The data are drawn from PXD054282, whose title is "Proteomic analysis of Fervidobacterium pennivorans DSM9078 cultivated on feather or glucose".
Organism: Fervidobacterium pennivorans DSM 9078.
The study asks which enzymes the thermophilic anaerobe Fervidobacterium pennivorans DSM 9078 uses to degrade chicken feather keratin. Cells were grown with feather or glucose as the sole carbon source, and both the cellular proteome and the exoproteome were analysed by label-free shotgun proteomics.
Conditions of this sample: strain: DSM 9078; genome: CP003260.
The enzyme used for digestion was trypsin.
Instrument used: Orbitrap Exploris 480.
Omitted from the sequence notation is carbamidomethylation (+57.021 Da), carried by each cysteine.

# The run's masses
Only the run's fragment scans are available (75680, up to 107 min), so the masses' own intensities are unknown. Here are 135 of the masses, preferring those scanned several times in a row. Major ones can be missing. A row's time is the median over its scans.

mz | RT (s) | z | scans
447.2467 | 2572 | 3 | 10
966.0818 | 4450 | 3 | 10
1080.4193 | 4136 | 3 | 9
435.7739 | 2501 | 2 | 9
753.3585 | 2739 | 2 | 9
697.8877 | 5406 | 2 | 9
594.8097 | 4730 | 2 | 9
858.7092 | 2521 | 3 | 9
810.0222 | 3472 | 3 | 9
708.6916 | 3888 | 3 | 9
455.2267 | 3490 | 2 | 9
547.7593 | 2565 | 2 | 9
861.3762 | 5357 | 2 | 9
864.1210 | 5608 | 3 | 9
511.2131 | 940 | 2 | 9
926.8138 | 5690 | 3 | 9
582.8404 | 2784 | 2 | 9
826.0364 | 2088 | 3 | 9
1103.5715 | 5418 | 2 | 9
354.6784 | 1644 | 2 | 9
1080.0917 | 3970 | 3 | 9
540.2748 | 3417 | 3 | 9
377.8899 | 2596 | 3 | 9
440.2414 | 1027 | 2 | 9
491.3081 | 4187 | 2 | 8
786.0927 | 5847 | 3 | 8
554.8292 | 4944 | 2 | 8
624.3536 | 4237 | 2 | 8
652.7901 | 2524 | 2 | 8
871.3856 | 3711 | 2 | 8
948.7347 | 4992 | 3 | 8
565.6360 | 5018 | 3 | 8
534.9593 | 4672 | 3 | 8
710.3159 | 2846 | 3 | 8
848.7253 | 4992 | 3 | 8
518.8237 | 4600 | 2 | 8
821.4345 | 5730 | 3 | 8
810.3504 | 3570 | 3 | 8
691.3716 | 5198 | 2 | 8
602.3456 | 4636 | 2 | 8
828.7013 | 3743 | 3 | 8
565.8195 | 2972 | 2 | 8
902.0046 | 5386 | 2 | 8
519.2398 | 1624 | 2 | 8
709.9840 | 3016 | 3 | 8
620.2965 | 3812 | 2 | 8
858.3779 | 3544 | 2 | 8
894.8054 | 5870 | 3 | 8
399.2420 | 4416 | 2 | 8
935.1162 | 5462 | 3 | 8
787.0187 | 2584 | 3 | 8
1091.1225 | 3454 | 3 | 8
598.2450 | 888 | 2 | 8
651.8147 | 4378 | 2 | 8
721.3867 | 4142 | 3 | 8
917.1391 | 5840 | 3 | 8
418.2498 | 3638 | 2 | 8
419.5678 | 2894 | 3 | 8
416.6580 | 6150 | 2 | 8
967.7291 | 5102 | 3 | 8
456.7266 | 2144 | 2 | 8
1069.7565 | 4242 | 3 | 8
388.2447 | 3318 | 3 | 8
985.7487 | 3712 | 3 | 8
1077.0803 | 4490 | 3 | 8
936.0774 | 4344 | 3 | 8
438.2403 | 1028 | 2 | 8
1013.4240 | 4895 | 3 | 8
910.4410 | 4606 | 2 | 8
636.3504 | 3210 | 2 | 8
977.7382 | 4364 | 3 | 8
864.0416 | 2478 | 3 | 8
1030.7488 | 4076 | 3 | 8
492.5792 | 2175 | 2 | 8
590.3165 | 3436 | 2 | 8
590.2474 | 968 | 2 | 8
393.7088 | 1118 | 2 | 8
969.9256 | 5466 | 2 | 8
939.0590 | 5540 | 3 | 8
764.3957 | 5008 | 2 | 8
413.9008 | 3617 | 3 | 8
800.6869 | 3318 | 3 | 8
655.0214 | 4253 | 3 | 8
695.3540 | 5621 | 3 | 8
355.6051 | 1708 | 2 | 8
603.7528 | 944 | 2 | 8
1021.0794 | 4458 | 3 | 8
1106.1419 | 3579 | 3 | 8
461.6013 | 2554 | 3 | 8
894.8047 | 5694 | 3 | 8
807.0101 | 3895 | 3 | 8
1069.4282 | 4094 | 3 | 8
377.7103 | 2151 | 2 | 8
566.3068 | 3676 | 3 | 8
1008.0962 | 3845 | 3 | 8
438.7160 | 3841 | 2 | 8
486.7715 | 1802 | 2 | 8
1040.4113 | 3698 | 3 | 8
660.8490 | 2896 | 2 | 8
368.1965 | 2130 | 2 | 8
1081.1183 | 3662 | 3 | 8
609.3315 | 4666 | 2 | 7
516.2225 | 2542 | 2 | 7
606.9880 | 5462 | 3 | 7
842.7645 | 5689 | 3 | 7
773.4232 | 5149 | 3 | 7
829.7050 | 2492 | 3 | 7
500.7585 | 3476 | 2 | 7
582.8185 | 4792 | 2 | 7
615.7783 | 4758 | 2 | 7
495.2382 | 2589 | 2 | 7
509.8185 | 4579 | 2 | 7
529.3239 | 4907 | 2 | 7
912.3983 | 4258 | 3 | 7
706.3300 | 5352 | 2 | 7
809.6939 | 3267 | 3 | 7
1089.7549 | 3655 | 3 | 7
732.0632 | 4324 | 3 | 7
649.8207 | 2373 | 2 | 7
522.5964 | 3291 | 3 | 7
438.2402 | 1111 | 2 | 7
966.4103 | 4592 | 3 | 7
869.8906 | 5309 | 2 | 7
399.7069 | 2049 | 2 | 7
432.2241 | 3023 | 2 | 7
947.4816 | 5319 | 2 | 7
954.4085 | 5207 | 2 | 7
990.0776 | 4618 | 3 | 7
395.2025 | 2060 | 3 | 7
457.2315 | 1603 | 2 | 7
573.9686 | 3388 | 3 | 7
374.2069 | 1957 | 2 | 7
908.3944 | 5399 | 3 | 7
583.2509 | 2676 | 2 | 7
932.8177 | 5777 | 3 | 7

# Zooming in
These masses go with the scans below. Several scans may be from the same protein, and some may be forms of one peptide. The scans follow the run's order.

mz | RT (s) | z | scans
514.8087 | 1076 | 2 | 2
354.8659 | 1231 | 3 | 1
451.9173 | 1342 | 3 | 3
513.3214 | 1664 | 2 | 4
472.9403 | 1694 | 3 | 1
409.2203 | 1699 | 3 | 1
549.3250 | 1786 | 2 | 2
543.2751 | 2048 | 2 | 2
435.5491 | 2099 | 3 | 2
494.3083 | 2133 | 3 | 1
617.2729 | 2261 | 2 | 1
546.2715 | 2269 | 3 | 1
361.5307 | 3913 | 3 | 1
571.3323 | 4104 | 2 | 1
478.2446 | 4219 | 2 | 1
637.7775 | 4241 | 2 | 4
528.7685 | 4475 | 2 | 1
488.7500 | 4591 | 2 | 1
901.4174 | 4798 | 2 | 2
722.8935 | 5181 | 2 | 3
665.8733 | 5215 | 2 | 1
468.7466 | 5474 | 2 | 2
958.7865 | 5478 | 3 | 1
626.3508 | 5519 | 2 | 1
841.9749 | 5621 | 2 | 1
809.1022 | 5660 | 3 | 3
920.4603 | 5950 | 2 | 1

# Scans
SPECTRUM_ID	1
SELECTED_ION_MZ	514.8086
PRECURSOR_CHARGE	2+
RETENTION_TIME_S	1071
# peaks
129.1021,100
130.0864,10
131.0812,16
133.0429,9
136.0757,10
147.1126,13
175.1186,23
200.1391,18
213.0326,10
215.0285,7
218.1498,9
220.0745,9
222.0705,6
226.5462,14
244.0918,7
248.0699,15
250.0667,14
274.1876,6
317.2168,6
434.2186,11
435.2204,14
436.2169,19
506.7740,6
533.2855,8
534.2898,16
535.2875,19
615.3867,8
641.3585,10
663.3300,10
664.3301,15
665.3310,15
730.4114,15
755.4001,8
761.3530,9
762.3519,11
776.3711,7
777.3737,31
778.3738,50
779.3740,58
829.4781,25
Leading candidate: AKVDGQLVAK (near certain)
From: 3-hydroxyacyl-[acyl-carrier-protein] dehydratase (Ferpe_0890, H9UBV9)
Annotation:
129.10  y1-H2O
829.48  y8
200.14  b2
730.41  y7
147.11  y1
130.09  y1-NH3
218.15  y2
615.39  y6
317.22  y3

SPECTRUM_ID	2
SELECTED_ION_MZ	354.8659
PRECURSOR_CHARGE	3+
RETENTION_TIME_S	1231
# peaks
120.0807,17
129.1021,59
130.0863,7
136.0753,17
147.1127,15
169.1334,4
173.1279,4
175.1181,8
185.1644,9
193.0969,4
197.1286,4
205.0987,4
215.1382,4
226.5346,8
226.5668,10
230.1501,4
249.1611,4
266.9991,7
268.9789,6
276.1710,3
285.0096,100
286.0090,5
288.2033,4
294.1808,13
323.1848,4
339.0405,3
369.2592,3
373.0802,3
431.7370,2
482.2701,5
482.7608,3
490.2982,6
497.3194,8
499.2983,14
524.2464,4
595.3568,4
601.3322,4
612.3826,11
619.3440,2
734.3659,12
Leading candidate: VTKDEPVFK (near certain)
From: 3-hydroxyacyl-[acyl-carrier-protein] dehydratase (Ferpe_0890, H9UBV9)
Annotation:
129.10  y1-H2O
120.08  imm F
147.11  y1
294.18  y2
734.37  y6
130.09  y1-NH3
490.30  y4
197.13  y3 2+
601.33  y5-H2O
173.13  a2
276.17  y2-H2O
619.34  y5
431.74  y7 2+

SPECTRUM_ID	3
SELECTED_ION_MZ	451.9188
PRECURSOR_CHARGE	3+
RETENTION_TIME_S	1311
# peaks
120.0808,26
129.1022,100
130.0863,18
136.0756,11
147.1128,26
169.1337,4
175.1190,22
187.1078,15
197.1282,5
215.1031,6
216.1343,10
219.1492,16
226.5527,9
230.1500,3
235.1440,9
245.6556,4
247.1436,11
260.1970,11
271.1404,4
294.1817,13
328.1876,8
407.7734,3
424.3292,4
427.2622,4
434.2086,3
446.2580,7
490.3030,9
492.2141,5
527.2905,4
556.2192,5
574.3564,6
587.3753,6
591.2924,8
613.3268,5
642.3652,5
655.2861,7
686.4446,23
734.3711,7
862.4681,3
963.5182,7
Relative to scan 2, this peptide measures about 291.16 Da heavier. Shared peaks include that scan's y1, y2, y3 2+, y4 and y6.
Leading candidate: KYVTKDEPVFK (near certain)
From: 3-hydroxyacyl-[acyl-carrier-protein] dehydratase (Ferpe_0890, H9UBV9)
Annotation:
129.10  y1-H2O
147.11  y1
120.08  imm F
130.09  y1-NH3
294.18  y2
136.08  imm Y
490.30  y4
734.37  y6
963.52  y8
613.33  y10 2+
197.13  y3 2+
245.66  y4 2+
862.47  y7

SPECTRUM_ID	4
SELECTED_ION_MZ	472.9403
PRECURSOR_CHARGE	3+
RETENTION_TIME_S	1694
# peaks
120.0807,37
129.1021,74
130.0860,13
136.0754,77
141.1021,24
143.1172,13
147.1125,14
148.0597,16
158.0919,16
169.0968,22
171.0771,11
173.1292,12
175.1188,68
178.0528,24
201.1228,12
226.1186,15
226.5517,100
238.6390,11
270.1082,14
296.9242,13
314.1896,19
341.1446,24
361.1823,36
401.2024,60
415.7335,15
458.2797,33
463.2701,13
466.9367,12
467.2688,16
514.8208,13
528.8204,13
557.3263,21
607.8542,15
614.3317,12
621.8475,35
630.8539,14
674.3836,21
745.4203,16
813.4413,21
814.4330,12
Leading candidate: YRRPVASLIGER (near certain)
From: ABC-type dipeptide/oligopeptide/nickel transport system, permease component (Ferpe_1838, H9UEE6)
Annotation:
136.08  imm Y
175.12  y1
361.18  y3
621.85  b11 2+
557.33  b10 2+
813.44  b7-NH3
674.38  y6
745.42  y7
467.27  precursor-NH3 3+
158.09  y1-NH3
415.73  b7 2+
528.82  b9 2+
463.27  b8-H2O 2+
466.94  precursor-H2O 3+
238.64  b3 2+

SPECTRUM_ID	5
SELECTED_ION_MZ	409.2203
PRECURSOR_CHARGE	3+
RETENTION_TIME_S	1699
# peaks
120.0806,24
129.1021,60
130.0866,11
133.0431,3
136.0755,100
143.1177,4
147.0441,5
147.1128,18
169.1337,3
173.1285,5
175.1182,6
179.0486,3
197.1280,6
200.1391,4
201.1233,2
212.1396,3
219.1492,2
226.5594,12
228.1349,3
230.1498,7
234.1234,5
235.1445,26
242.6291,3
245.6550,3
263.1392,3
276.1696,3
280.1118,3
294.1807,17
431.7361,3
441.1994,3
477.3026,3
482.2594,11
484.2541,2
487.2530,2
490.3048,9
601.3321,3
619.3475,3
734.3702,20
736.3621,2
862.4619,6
Against scan 3, the neutral mass is about 128.10 Da lighter. Shared peaks include that scan's y1, y2, y3 2+, y4, y4 2+, y6 and y7.
Leading candidate: YVTKDEPVFK (near certain)
From: 3-hydroxyacyl-[acyl-carrier-protein] dehydratase (Ferpe_0890, H9UBV9)
Annotation:
136.08  imm Y
129.10  y1-H2O
235.14  a2
120.08  imm F
734.37  y6
147.11  y1
294.18  y2
130.09  y1-NH3
482.26  y8 2+
490.30  y4
230.15  internal-TK
197.13  y3 2+
862.46  y7
173.13  internal-VT-CO
212.14  internal-TK-H2O
431.74  y7 2+
601.33  y5-H2O
619.35  y5
263.14  b2
276.17  y2-H2O
245.66  y4 2+
441.20  internal-DEPV
201.12  internal-VT

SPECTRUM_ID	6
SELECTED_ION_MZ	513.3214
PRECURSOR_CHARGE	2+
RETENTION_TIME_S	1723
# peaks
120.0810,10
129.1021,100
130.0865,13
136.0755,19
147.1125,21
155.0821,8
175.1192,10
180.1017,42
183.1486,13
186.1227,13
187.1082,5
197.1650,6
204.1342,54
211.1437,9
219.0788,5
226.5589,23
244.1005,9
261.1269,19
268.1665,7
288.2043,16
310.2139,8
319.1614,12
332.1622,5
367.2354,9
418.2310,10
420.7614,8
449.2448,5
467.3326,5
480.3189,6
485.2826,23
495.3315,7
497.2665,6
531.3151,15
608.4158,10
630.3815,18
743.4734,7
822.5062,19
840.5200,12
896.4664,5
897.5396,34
Leading candidate: KGPIVIVDGK (near certain)
From: 3-hydroxyacyl-[acyl-carrier-protein] dehydratase (Ferpe_0890, H9UBV9)
Annotation:
129.10  y1-H2O
204.13  y2
897.54  y9
147.11  y1
822.51  b8
630.38  y6
531.32  y5
130.09  y1-NH3
183.15  internal-PI-CO
186.12  b2
319.16  y3
840.52  y8
608.42  b6
418.23  y4
211.14  internal-PI
367.24  internal-GPIV
310.21  internal-PIV
420.76  y8 2+
155.08  internal-GP
495.33  b5
268.17  internal-GPI
743.47  y7
187.11  y2-NH3
467.33  a5

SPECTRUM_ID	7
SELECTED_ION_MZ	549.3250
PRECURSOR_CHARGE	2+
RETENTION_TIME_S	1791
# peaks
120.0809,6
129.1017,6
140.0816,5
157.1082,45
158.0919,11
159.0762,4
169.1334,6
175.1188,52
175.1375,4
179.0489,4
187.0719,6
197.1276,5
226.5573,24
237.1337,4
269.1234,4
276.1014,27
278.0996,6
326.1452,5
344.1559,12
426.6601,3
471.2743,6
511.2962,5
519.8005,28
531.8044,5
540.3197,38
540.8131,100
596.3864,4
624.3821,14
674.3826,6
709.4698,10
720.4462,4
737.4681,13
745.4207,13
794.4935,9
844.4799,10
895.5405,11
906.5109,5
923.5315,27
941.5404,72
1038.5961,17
Compared with scan 4, this peptide measures about 319.16 Da lighter. The peaks in common include that scan's y1, y6 and y7.
Leading candidate: RPVASLIGER (near certain)
From: ABC-type dipeptide/oligopeptide/nickel transport system, permease component (Ferpe_1838, H9UEE6)
Annotation:
540.81  precursor-NH3 2+
941.54  y9
175.12  y1
157.11  y1-H2O
540.32  precursor-H2O 2+
923.53  b9
624.38  b6
737.47  b7
745.42  y7
344.16  y3-NH3
158.09  y1-NH3
895.54  a9
844.48  y8
709.47  a7
794.49  b8
674.38  y6
169.13  internal-PV-CO
187.07  internal-GE
471.27  y9 2+
197.13  internal-PV
511.30  b5
906.51  b9-NH3
159.08  internal-AS
237.13  b2-NH3
596.39  a6
720.45  b7-NH3

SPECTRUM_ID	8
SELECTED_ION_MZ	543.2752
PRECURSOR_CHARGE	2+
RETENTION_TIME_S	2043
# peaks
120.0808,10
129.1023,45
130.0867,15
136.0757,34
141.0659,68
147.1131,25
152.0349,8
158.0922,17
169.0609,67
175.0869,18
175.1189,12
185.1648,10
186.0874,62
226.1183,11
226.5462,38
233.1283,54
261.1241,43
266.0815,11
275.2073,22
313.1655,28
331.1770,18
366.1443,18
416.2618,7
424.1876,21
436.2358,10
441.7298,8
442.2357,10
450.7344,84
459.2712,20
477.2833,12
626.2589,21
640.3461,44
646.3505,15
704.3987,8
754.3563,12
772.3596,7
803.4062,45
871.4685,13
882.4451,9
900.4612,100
Leading candidate: not identified

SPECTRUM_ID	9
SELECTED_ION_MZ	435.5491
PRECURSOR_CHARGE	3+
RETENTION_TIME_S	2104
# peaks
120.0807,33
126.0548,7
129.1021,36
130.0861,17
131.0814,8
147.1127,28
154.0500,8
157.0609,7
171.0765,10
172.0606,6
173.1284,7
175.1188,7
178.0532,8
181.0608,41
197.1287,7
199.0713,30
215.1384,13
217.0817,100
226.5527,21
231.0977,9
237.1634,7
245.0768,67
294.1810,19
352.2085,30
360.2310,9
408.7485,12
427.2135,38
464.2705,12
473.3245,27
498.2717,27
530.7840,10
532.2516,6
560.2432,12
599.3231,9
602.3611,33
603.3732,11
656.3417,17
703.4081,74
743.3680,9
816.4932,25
Leading candidate: no peptide assigned

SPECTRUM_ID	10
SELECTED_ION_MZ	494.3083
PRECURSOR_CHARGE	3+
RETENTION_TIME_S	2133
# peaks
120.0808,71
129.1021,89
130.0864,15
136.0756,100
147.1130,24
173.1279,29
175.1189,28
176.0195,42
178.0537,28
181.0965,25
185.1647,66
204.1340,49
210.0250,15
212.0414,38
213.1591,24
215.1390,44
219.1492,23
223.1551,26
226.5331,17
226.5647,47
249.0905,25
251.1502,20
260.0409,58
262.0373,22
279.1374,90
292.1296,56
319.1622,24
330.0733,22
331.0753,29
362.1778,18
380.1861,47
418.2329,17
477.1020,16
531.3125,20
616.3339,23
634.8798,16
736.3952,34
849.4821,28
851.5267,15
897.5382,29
Against scan 6, the neutral mass is about 455.27 Da heavier. Recurring here: scan 6's y1, y2, y3, y4, y5 and y9.
Leading candidate: VLDKKGPIVIVDGK (near certain)
From: 3-hydroxyacyl-[acyl-carrier-protein] dehydratase (Ferpe_0890, H9UBV9)
Annotation:
129.10  y1-H2O
185.16  a2
204.13  y2
897.54  y9
319.16  y3
147.11  y1
213.16  b2
531.31  y5
418.23  y4
634.88  y12 2+
130.09  y1-NH3
851.53  b8

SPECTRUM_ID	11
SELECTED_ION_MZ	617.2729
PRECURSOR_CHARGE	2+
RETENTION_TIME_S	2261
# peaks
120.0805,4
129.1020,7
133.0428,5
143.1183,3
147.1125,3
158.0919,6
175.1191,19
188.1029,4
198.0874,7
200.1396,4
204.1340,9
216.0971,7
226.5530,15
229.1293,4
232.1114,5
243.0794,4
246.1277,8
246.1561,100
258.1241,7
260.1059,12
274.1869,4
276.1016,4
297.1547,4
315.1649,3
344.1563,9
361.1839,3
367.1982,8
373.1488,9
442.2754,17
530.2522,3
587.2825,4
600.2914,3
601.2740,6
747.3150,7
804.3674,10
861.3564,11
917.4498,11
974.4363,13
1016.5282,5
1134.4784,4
Leading candidate: VCLNCGYYGK (near certain)
From: Large ribosomal subunit protein bL32 (rpmF, H9UCB4)
Annotation:
974.44  y8
260.11  b2
861.36  y7
204.13  y2
367.20  y3
747.32  y6
129.10  y1-H2O
133.04  imm C(cam)
232.11  a2
1134.48  y9
587.28  y5
147.11  y1

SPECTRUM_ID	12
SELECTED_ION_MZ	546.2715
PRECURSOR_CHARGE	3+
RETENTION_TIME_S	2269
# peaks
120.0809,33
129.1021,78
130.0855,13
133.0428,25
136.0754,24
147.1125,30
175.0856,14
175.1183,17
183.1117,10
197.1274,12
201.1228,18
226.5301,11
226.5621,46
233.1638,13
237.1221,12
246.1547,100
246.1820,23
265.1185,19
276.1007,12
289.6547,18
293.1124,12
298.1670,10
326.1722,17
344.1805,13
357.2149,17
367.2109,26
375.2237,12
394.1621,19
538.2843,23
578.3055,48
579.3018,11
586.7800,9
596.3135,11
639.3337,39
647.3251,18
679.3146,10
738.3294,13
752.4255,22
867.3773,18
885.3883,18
Leading candidate: EVRPNCELTYEVK (near certain)
From: 3-hydroxyacyl-[acyl-carrier-protein] dehydratase (Ferpe_0890, H9UBV9)
Annotation:
129.10  y1-H2O
578.31  b5-H2O
639.33  y5
147.11  y1
367.21  b3-H2O
133.04  imm C(cam)
136.08  imm Y
538.28  y4
246.18  y2
752.43  y6
265.12  internal-TY
394.16  internal-TYE
867.38  b7-H2O
289.65  b5-H2O 2+
201.12  a2
885.39  b7
326.17  internal-ELT-H2O
357.21  y3-H2O
344.18  internal-ELT
738.33  b6-H2O
130.09  y1-NH3
293.11  internal-YE
375.22  y3
237.12  internal-TY-CO
596.31  b5

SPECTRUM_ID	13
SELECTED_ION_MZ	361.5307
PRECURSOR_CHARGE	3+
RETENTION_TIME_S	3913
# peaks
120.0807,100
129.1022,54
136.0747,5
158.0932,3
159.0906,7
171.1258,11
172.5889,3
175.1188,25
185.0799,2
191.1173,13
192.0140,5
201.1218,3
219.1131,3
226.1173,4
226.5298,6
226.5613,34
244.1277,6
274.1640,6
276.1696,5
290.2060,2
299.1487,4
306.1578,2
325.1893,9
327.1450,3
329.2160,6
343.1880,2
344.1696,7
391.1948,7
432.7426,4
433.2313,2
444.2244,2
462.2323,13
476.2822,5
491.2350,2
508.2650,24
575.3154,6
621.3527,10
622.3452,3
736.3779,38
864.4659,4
Leading candidate: AFKDIFWR (near certain)
From: ABC-type dipeptide/oligopeptide/nickel transport system, permease component (Ferpe_1838, H9UEE6)
Annotation:
120.08  imm F
736.38  y5
175.12  y1
508.27  y3
191.12  a2
462.23  b4
621.35  y4
344.17  y2-NH3
159.09  imm W
391.19  internal-FKD
575.32  b5
244.13  internal-KD
276.17  internal-FK
432.74  y6 2+
864.47  y6
172.59  y2-NH3 2+
219.11  b2
158.09  y1-NH3
343.19  y2-H2O
491.24  y3-NH3
444.22  b4-H2O

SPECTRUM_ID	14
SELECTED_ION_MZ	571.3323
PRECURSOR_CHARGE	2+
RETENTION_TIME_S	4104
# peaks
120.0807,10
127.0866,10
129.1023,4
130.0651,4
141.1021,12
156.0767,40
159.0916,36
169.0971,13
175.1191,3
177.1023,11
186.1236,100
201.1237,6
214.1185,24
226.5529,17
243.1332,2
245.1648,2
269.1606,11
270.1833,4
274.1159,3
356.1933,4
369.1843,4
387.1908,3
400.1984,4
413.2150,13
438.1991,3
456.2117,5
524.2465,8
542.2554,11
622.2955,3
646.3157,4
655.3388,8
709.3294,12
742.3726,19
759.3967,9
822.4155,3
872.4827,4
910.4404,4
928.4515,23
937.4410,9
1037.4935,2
Leading candidate: GVLLLENVER (likely)
From: 3-hydroxyacyl-[acyl-carrier-protein] dehydratase (Ferpe_0890, H9UBV9), if the peptide is right
Annotation:
742.37  y6-NH3
759.40  y6
270.18  b3
872.48  y7
646.32  y5
129.10  a2
175.12  y1

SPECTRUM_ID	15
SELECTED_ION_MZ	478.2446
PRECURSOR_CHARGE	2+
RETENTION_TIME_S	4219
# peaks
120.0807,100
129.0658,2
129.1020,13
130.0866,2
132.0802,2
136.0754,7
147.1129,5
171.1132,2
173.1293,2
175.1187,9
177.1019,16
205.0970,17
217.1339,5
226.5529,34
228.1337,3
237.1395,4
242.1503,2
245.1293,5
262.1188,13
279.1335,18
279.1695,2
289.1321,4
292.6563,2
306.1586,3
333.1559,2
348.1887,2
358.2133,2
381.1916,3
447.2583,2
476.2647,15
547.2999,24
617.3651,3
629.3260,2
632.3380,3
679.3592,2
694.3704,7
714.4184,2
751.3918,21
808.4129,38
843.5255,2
Leading candidate: FGGFAGLMR (near certain)
From: ABC-type dipeptide/oligopeptide/nickel transport system, permease component (Ferpe_1838, H9UEE6)
Annotation:
120.08  imm F
808.41  y8
547.30  y5
751.39  y7
205.10  b2
177.10  a2
476.26  y4
262.12  b3
175.12  y1
694.37  y6
245.13  internal-LM
289.13  y2-NH3
306.16  y2
242.15  internal-AGL
129.07  internal-AG
333.16  internal-GGFA
171.11  internal-GL

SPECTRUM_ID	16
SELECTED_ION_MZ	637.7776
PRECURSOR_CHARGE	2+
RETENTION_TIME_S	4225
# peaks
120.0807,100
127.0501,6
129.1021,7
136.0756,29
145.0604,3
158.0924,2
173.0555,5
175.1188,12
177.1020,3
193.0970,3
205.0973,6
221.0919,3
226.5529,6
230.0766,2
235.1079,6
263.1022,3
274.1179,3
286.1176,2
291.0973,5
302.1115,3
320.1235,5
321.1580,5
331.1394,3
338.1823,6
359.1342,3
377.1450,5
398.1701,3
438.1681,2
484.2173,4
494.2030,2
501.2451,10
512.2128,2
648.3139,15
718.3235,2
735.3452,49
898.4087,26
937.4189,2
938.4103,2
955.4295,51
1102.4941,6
Leading candidate: GDFGYSFYYR (near certain)
From: ABC-type dipeptide/oligopeptide/nickel transport system, permease component (Ferpe_1838, H9UEE6)
Annotation:
120.08  imm F
955.43  y7
735.35  y5
136.08  imm Y
898.41  y6
648.31  y4
175.12  y1
501.25  y3
205.10  internal-FG
1102.49  y8
235.11  internal-SF
338.18  y2
173.06  b2
320.12  b3
377.15  b4
321.16  y2-NH3
484.22  y3-NH3
145.06  a2
177.10  internal-FG-CO
193.10  internal-GY-CO
263.10  internal-DF
221.09  internal-GY
302.11  b3-H2O
398.17  internal-YSF
359.13  b4-H2O
938.41  y7-NH3
937.42  y7-H2O
158.09  y1-NH3
718.32  y5-NH3

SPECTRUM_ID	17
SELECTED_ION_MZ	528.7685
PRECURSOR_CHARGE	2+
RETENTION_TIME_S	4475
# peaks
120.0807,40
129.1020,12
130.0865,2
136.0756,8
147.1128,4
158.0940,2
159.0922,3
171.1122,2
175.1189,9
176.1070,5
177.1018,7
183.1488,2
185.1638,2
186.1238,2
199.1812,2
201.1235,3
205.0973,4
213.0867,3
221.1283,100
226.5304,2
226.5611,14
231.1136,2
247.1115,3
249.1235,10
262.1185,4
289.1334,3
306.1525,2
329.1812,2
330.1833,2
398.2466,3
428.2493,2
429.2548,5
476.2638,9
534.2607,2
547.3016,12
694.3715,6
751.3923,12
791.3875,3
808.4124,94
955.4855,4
Against scan 15, this peptide measures about 101.05 Da heavier. Recurring here: scan 15's y1, y4, y5, y6 and y8.
Leading candidate: TFGGFAGLMR (near certain)
From: ABC-type dipeptide/oligopeptide/nickel transport system, permease component (Ferpe_1838, H9UEE6)
Annotation:
221.13  a2
808.41  y8
120.08  imm F
547.30  y5
249.12  b2
476.26  y4
175.12  y1
177.10  internal-FG-CO
694.37  y6
955.49  y9
205.10  internal-FG
262.12  internal-FGG
289.13  y2-NH3
791.39  y8-NH3
171.11  internal-GL
231.11  b2-H2O
158.09  y1-NH3

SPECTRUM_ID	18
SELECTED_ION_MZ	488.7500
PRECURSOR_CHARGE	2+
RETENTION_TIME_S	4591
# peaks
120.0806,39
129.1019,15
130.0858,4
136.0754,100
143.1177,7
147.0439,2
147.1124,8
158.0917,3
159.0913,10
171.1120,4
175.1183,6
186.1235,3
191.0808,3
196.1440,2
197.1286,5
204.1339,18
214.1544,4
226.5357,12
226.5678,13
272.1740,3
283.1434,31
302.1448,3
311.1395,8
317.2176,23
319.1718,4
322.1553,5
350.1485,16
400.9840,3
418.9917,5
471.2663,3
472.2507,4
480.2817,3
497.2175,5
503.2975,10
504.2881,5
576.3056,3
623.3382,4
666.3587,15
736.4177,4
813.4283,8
Leading candidate: YFYWLGK (near certain)
From: ABC-type dipeptide/oligopeptide/nickel transport system, permease component (Ferpe_1838, H9UEE6)
Annotation:
136.08  imm Y
120.08  imm F
283.14  a2
317.22  y3
204.13  y2
350.15  internal-YW
666.36  y5
129.10  y1-H2O
159.09  imm W
503.30  y4
813.43  y6
147.11  y1
311.14  b2
143.12  internal-LG-CO
322.16  internal-YW-CO
497.22  internal-FYW
130.09  y1-NH3
171.11  internal-LG
186.12  y2-H2O

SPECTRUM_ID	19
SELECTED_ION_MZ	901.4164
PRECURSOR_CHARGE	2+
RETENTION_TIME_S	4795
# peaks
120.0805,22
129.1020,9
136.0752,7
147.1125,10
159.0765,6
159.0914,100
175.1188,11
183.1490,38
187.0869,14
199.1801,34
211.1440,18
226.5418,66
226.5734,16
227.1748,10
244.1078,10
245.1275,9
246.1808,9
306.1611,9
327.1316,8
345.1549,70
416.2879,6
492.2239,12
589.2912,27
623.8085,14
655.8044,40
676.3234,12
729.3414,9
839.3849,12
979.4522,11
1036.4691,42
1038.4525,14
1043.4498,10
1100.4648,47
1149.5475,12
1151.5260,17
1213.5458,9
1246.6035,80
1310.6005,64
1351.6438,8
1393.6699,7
Leading candidate: TGWFPIGGM(+15.99)YSPETSR (near certain)
From: ABC-type dipeptide/oligopeptide/nickel transport system, permease component (Ferpe_1838, H9UEE6)
Annotation:
159.09  imm W
1246.60  y12-CH4SO
345.15  b3
1310.60  b12
1100.46  y10
1036.47  y10-CH4SO
655.80  y12 2+
183.15  internal-PI-CO
589.29  y5
120.08  imm F
211.14  internal-PI
623.81  y12-CH4SO 2+
676.32  y6
1149.55  y11-CH4SO
839.38  y7
492.22  b4
175.12  y1
979.45  y9-CH4SO
244.11  internal-GW
1043.45  y9
729.34  y13 2+
245.13  y2-NH3
1213.55  b11
1393.67  y13-CH4SO
136.08  imm Y
159.08  b2

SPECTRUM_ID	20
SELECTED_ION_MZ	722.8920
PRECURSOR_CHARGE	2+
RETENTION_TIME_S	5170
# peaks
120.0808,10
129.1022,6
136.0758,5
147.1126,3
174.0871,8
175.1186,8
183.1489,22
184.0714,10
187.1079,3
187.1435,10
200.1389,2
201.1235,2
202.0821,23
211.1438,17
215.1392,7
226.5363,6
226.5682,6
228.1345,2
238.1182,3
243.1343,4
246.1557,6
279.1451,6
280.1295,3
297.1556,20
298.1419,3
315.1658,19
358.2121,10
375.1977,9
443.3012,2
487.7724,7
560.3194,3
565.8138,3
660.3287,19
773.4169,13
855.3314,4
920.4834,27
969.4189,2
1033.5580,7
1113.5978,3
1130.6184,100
Leading candidate: NSIPIFIGIDEAR (near certain)
From: 3-hydroxyacyl-[acyl-carrier-protein] dehydratase (Ferpe_0890, H9UBV9)
Annotation:
1130.62  y10
920.48  y8
202.08  b2
183.15  internal-IP-CO
297.16  b3-H2O
315.17  b3
660.33  y6
211.14  internal-IP
773.42  y7
120.08  imm F
184.07  b2-H2O
358.21  internal-PIF
375.20  y3
174.09  a2
175.12  y1
1033.56  y9
246.16  y2
298.14  b3-NH3
1113.60  y10-NH3
565.81  y10 2+
201.12  internal-SI

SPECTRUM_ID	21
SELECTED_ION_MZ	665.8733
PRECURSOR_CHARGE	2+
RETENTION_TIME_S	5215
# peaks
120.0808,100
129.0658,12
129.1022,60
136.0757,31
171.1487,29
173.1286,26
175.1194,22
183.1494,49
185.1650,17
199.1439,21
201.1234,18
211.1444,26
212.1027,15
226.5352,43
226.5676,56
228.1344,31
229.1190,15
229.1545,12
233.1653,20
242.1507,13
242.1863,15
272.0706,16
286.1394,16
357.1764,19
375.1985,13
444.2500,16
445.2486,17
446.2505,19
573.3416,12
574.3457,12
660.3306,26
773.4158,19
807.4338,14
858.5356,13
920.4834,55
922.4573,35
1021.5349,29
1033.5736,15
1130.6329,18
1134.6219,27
Compared with scan 20, the neutral mass is about 114.04 Da lighter. The peaks in common include scan 20's y1, y3, y6, y7, y8 and y9. Shifted by that mass: that scan's b3 to 201.12 (b2 here).
Leading candidate: SIPIFIGIDEAR (near certain)
From: 3-hydroxyacyl-[acyl-carrier-protein] dehydratase (Ferpe_0890, H9UBV9)
Annotation:
120.08  imm F
920.48  y8
660.33  y6
173.13  a2
175.12  y1
773.42  y7
201.12  b2
286.14  internal-GID
1033.57  y9
375.20  y3

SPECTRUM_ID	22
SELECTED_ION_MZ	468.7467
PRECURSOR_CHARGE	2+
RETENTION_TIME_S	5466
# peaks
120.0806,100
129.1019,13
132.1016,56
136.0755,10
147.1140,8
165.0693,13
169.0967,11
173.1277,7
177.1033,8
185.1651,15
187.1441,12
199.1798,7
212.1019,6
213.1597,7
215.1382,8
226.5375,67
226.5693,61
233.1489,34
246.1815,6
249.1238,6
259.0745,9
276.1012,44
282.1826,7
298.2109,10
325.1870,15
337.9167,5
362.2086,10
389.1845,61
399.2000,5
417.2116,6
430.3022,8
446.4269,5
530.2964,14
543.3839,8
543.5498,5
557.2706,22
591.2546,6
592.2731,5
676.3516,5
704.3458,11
Leading candidate: M(+15.99)QLPAFTL (near certain)
From: ABC-type dipeptide/oligopeptide/nickel transport system, permease component (Ferpe_1838, H9UEE6)
Annotation:
120.08  imm F
389.18  b3
132.10  y1
276.10  b2
233.15  y2
557.27  b5
325.19  b3-CH4SO
530.30  y5-H2O
169.10  internal-PA
704.35  b6
362.21  y3-H2O
259.07  b2-NH3
215.14  y2-H2O
282.18  internal-LPA
212.10  b2-CH4SO
249.12  internal-FT
417.21  internal-PAFT
676.35  a6

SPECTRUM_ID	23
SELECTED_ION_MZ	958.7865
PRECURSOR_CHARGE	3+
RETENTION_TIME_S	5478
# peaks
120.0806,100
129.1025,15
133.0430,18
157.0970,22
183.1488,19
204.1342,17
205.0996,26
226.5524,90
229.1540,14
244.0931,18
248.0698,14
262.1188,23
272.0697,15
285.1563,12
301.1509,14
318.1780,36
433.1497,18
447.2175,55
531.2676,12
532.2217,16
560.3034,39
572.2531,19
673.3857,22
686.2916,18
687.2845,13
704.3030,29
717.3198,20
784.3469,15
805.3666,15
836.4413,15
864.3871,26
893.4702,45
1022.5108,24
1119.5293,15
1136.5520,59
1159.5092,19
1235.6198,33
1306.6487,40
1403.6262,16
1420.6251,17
Leading candidate: no confident match

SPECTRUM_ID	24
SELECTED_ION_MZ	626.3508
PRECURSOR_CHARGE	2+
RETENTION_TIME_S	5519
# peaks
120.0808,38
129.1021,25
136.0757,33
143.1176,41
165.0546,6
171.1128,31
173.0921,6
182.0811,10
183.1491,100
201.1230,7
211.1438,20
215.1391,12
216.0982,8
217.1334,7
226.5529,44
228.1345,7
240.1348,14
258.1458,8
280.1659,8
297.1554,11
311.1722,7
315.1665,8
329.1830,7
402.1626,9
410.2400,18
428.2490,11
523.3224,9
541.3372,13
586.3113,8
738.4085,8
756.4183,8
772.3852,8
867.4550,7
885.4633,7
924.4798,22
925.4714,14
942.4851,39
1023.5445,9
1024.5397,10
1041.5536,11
Leading candidate: no peptide assigned

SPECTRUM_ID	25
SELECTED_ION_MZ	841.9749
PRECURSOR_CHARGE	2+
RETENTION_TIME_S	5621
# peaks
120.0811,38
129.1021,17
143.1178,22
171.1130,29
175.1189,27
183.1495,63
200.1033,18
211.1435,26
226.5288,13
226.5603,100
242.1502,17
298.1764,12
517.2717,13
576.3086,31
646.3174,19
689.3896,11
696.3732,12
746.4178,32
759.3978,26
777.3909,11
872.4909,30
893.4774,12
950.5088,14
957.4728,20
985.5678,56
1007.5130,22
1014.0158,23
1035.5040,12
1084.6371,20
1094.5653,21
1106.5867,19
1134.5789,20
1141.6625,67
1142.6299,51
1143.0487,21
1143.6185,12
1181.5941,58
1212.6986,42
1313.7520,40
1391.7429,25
Leading candidate: GLAQTAGVLLLENVER (near certain)
From: 3-hydroxyacyl-[acyl-carrier-protein] dehydratase (Ferpe_0890, H9UBV9)
Annotation:
1141.66  y10
985.57  y8
1212.70  y11
1313.75  y12
872.49  y7
171.11  b2
175.12  y1
759.40  y6
143.12  a2
1084.64  y9
646.32  y5
242.15  b3
517.27  y4

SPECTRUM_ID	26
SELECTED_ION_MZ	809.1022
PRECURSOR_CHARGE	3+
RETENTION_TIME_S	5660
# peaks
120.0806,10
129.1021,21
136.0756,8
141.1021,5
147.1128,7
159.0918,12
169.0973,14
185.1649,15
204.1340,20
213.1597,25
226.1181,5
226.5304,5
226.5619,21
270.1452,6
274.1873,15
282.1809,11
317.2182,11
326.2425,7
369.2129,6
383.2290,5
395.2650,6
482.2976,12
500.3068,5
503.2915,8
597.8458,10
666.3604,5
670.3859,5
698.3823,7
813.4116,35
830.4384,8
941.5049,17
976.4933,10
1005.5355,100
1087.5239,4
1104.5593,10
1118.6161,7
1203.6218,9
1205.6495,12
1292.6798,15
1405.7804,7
Against scan 18, the neutral mass is about 1448.80 Da heavier. Recurring here: scan 18's y1, y2, y3 and y5.
Leading candidate: ERELGLDKPAIVQYFYWLGK (near certain)
From: ABC-type dipeptide/oligopeptide/nickel transport system, permease component (Ferpe_1838, H9UEE6)
Annotation:
813.41  b7
129.10  y1-H2O
204.13  y2
941.50  b8
1205.65  b11-NH3
159.09  imm W
282.18  internal-PAI
317.22  y3
120.08  imm F
976.49  y7
1104.56  y8
1203.62  y9
136.08  imm Y
698.38  b6
147.11  y1
666.36  y5
670.39  a6
1087.52  y8-NH3

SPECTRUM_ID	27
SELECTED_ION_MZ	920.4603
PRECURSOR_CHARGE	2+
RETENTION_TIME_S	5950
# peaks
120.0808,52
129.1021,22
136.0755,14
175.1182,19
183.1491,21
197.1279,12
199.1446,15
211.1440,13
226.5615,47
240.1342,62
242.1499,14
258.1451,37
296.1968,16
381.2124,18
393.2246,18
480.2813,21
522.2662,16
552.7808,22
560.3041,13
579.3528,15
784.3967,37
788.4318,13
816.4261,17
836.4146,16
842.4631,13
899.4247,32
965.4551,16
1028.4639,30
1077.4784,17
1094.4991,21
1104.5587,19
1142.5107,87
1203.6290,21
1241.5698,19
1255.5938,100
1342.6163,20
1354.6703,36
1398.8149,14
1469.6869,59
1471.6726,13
Leading candidate: GSLLDVLNEDYVEFAR (near certain)
From: ABC-type dipeptide/oligopeptide/nickel transport system, permease component (Ferpe_1838, H9UEE6)
Annotation:
1255.59  y10
1142.51  y9
240.13  b3-H2O
1469.69  y12
120.08  imm F
784.40  y6
258.15  b3
1354.67  y11
899.42  y7
1028.46  y8
175.12  y1
393.22  y3
522.27  y4
136.08  imm Y

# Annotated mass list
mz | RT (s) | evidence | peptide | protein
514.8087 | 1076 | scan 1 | AKVDGQLVAK | 3-hydroxyacyl-[acyl-carrier-protein] dehydratase (H9UBV9)
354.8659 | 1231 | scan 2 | VTKDEPVFK | 3-hydroxyacyl-[acyl-carrier-protein] dehydratase (H9UBV9)
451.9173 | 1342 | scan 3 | KYVTKDEPVFK | 3-hydroxyacyl-[acyl-carrier-protein] dehydratase (H9UBV9)
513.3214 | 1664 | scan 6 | KGPIVIVDGK | 3-hydroxyacyl-[acyl-carrier-protein] dehydratase (H9UBV9)
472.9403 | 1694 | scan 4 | YRRPVASLIGER | ABC-type dipeptide/oligopeptide/nickel transport system, permease component (H9UEE6)
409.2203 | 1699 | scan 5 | YVTKDEPVFK | 3-hydroxyacyl-[acyl-carrier-protein] dehydratase (H9UBV9)
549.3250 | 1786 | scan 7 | RPVASLIGER | ABC-type dipeptide/oligopeptide/nickel transport system, permease component (H9UEE6)
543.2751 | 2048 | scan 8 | no label | -
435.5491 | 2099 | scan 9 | no label | -
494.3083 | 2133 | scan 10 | VLDKKGPIVIVDGK | 3-hydroxyacyl-[acyl-carrier-protein] dehydratase (H9UBV9)
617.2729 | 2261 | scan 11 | VCLNCGYYGK | rpmF
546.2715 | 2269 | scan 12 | EVRPNCELTYEVK | 3-hydroxyacyl-[acyl-carrier-protein] dehydratase (H9UBV9)
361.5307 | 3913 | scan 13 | AFKDIFWR | ABC-type dipeptide/oligopeptide/nickel transport system, permease component (H9UEE6)
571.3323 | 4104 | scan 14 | GVLLLENVER (uncertain) | 3-hydroxyacyl-[acyl-carrier-protein] dehydratase (H9UBV9), if the peptide is right
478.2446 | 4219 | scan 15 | FGGFAGLMR | ABC-type dipeptide/oligopeptide/nickel transport system, permease component (H9UEE6)
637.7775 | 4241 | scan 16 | GDFGYSFYYR | ABC-type dipeptide/oligopeptide/nickel transport system, permease component (H9UEE6)
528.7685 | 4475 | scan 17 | TFGGFAGLMR | ABC-type dipeptide/oligopeptide/nickel transport system, permease component (H9UEE6)
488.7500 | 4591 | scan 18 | YFYWLGK | ABC-type dipeptide/oligopeptide/nickel transport system, permease component (H9UEE6)
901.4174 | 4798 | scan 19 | TGWFPIGGM(+15.99)YSPETSR | ABC-type dipeptide/oligopeptide/nickel transport system, permease component (H9UEE6)
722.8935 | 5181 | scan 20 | NSIPIFIGIDEAR | 3-hydroxyacyl-[acyl-carrier-protein] dehydratase (H9UBV9)
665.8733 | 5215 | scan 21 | SIPIFIGIDEAR | 3-hydroxyacyl-[acyl-carrier-protein] dehydratase (H9UBV9)
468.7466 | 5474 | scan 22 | M(+15.99)QLPAFTL | ABC-type dipeptide/oligopeptide/nickel transport system, permease component (H9UEE6)
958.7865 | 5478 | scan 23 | no label | -
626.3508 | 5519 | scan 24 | no label | -
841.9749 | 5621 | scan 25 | GLAQTAGVLLLENVER | 3-hydroxyacyl-[acyl-carrier-protein] dehydratase (H9UBV9)
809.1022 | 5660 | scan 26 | ERELGLDKPAIVQYFYWLGK | ABC-type dipeptide/oligopeptide/nickel transport system, permease component (H9UEE6)
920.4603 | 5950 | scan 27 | GSLLDVLNEDYVEFAR | ABC-type dipeptide/oligopeptide/nickel transport system, permease component (H9UEE6)

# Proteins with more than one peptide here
- Scans 1, 2, 3, 5, 6, 10, 12, 20, 21 and 25: 10 peptides of 3-hydroxyacyl-[acyl-carrier-protein] dehydratase (Ferpe_0890, H9UBV9). These scans cover residues 49-59, 76-104 and 108-144 of its 174 residues. Scan 14 may belong here too.
- Scans 4, 7, 13, 15, 16, 17, 18, 19, 22, 26 and 27: 11 peptides of ABC-type dipeptide/oligopeptide/nickel transport system, permease component (Ferpe_1838, H9UEE6). These scans cover residues 53-72, 76-95, 159-174, 180-205 and 209-224 of its 321 residues.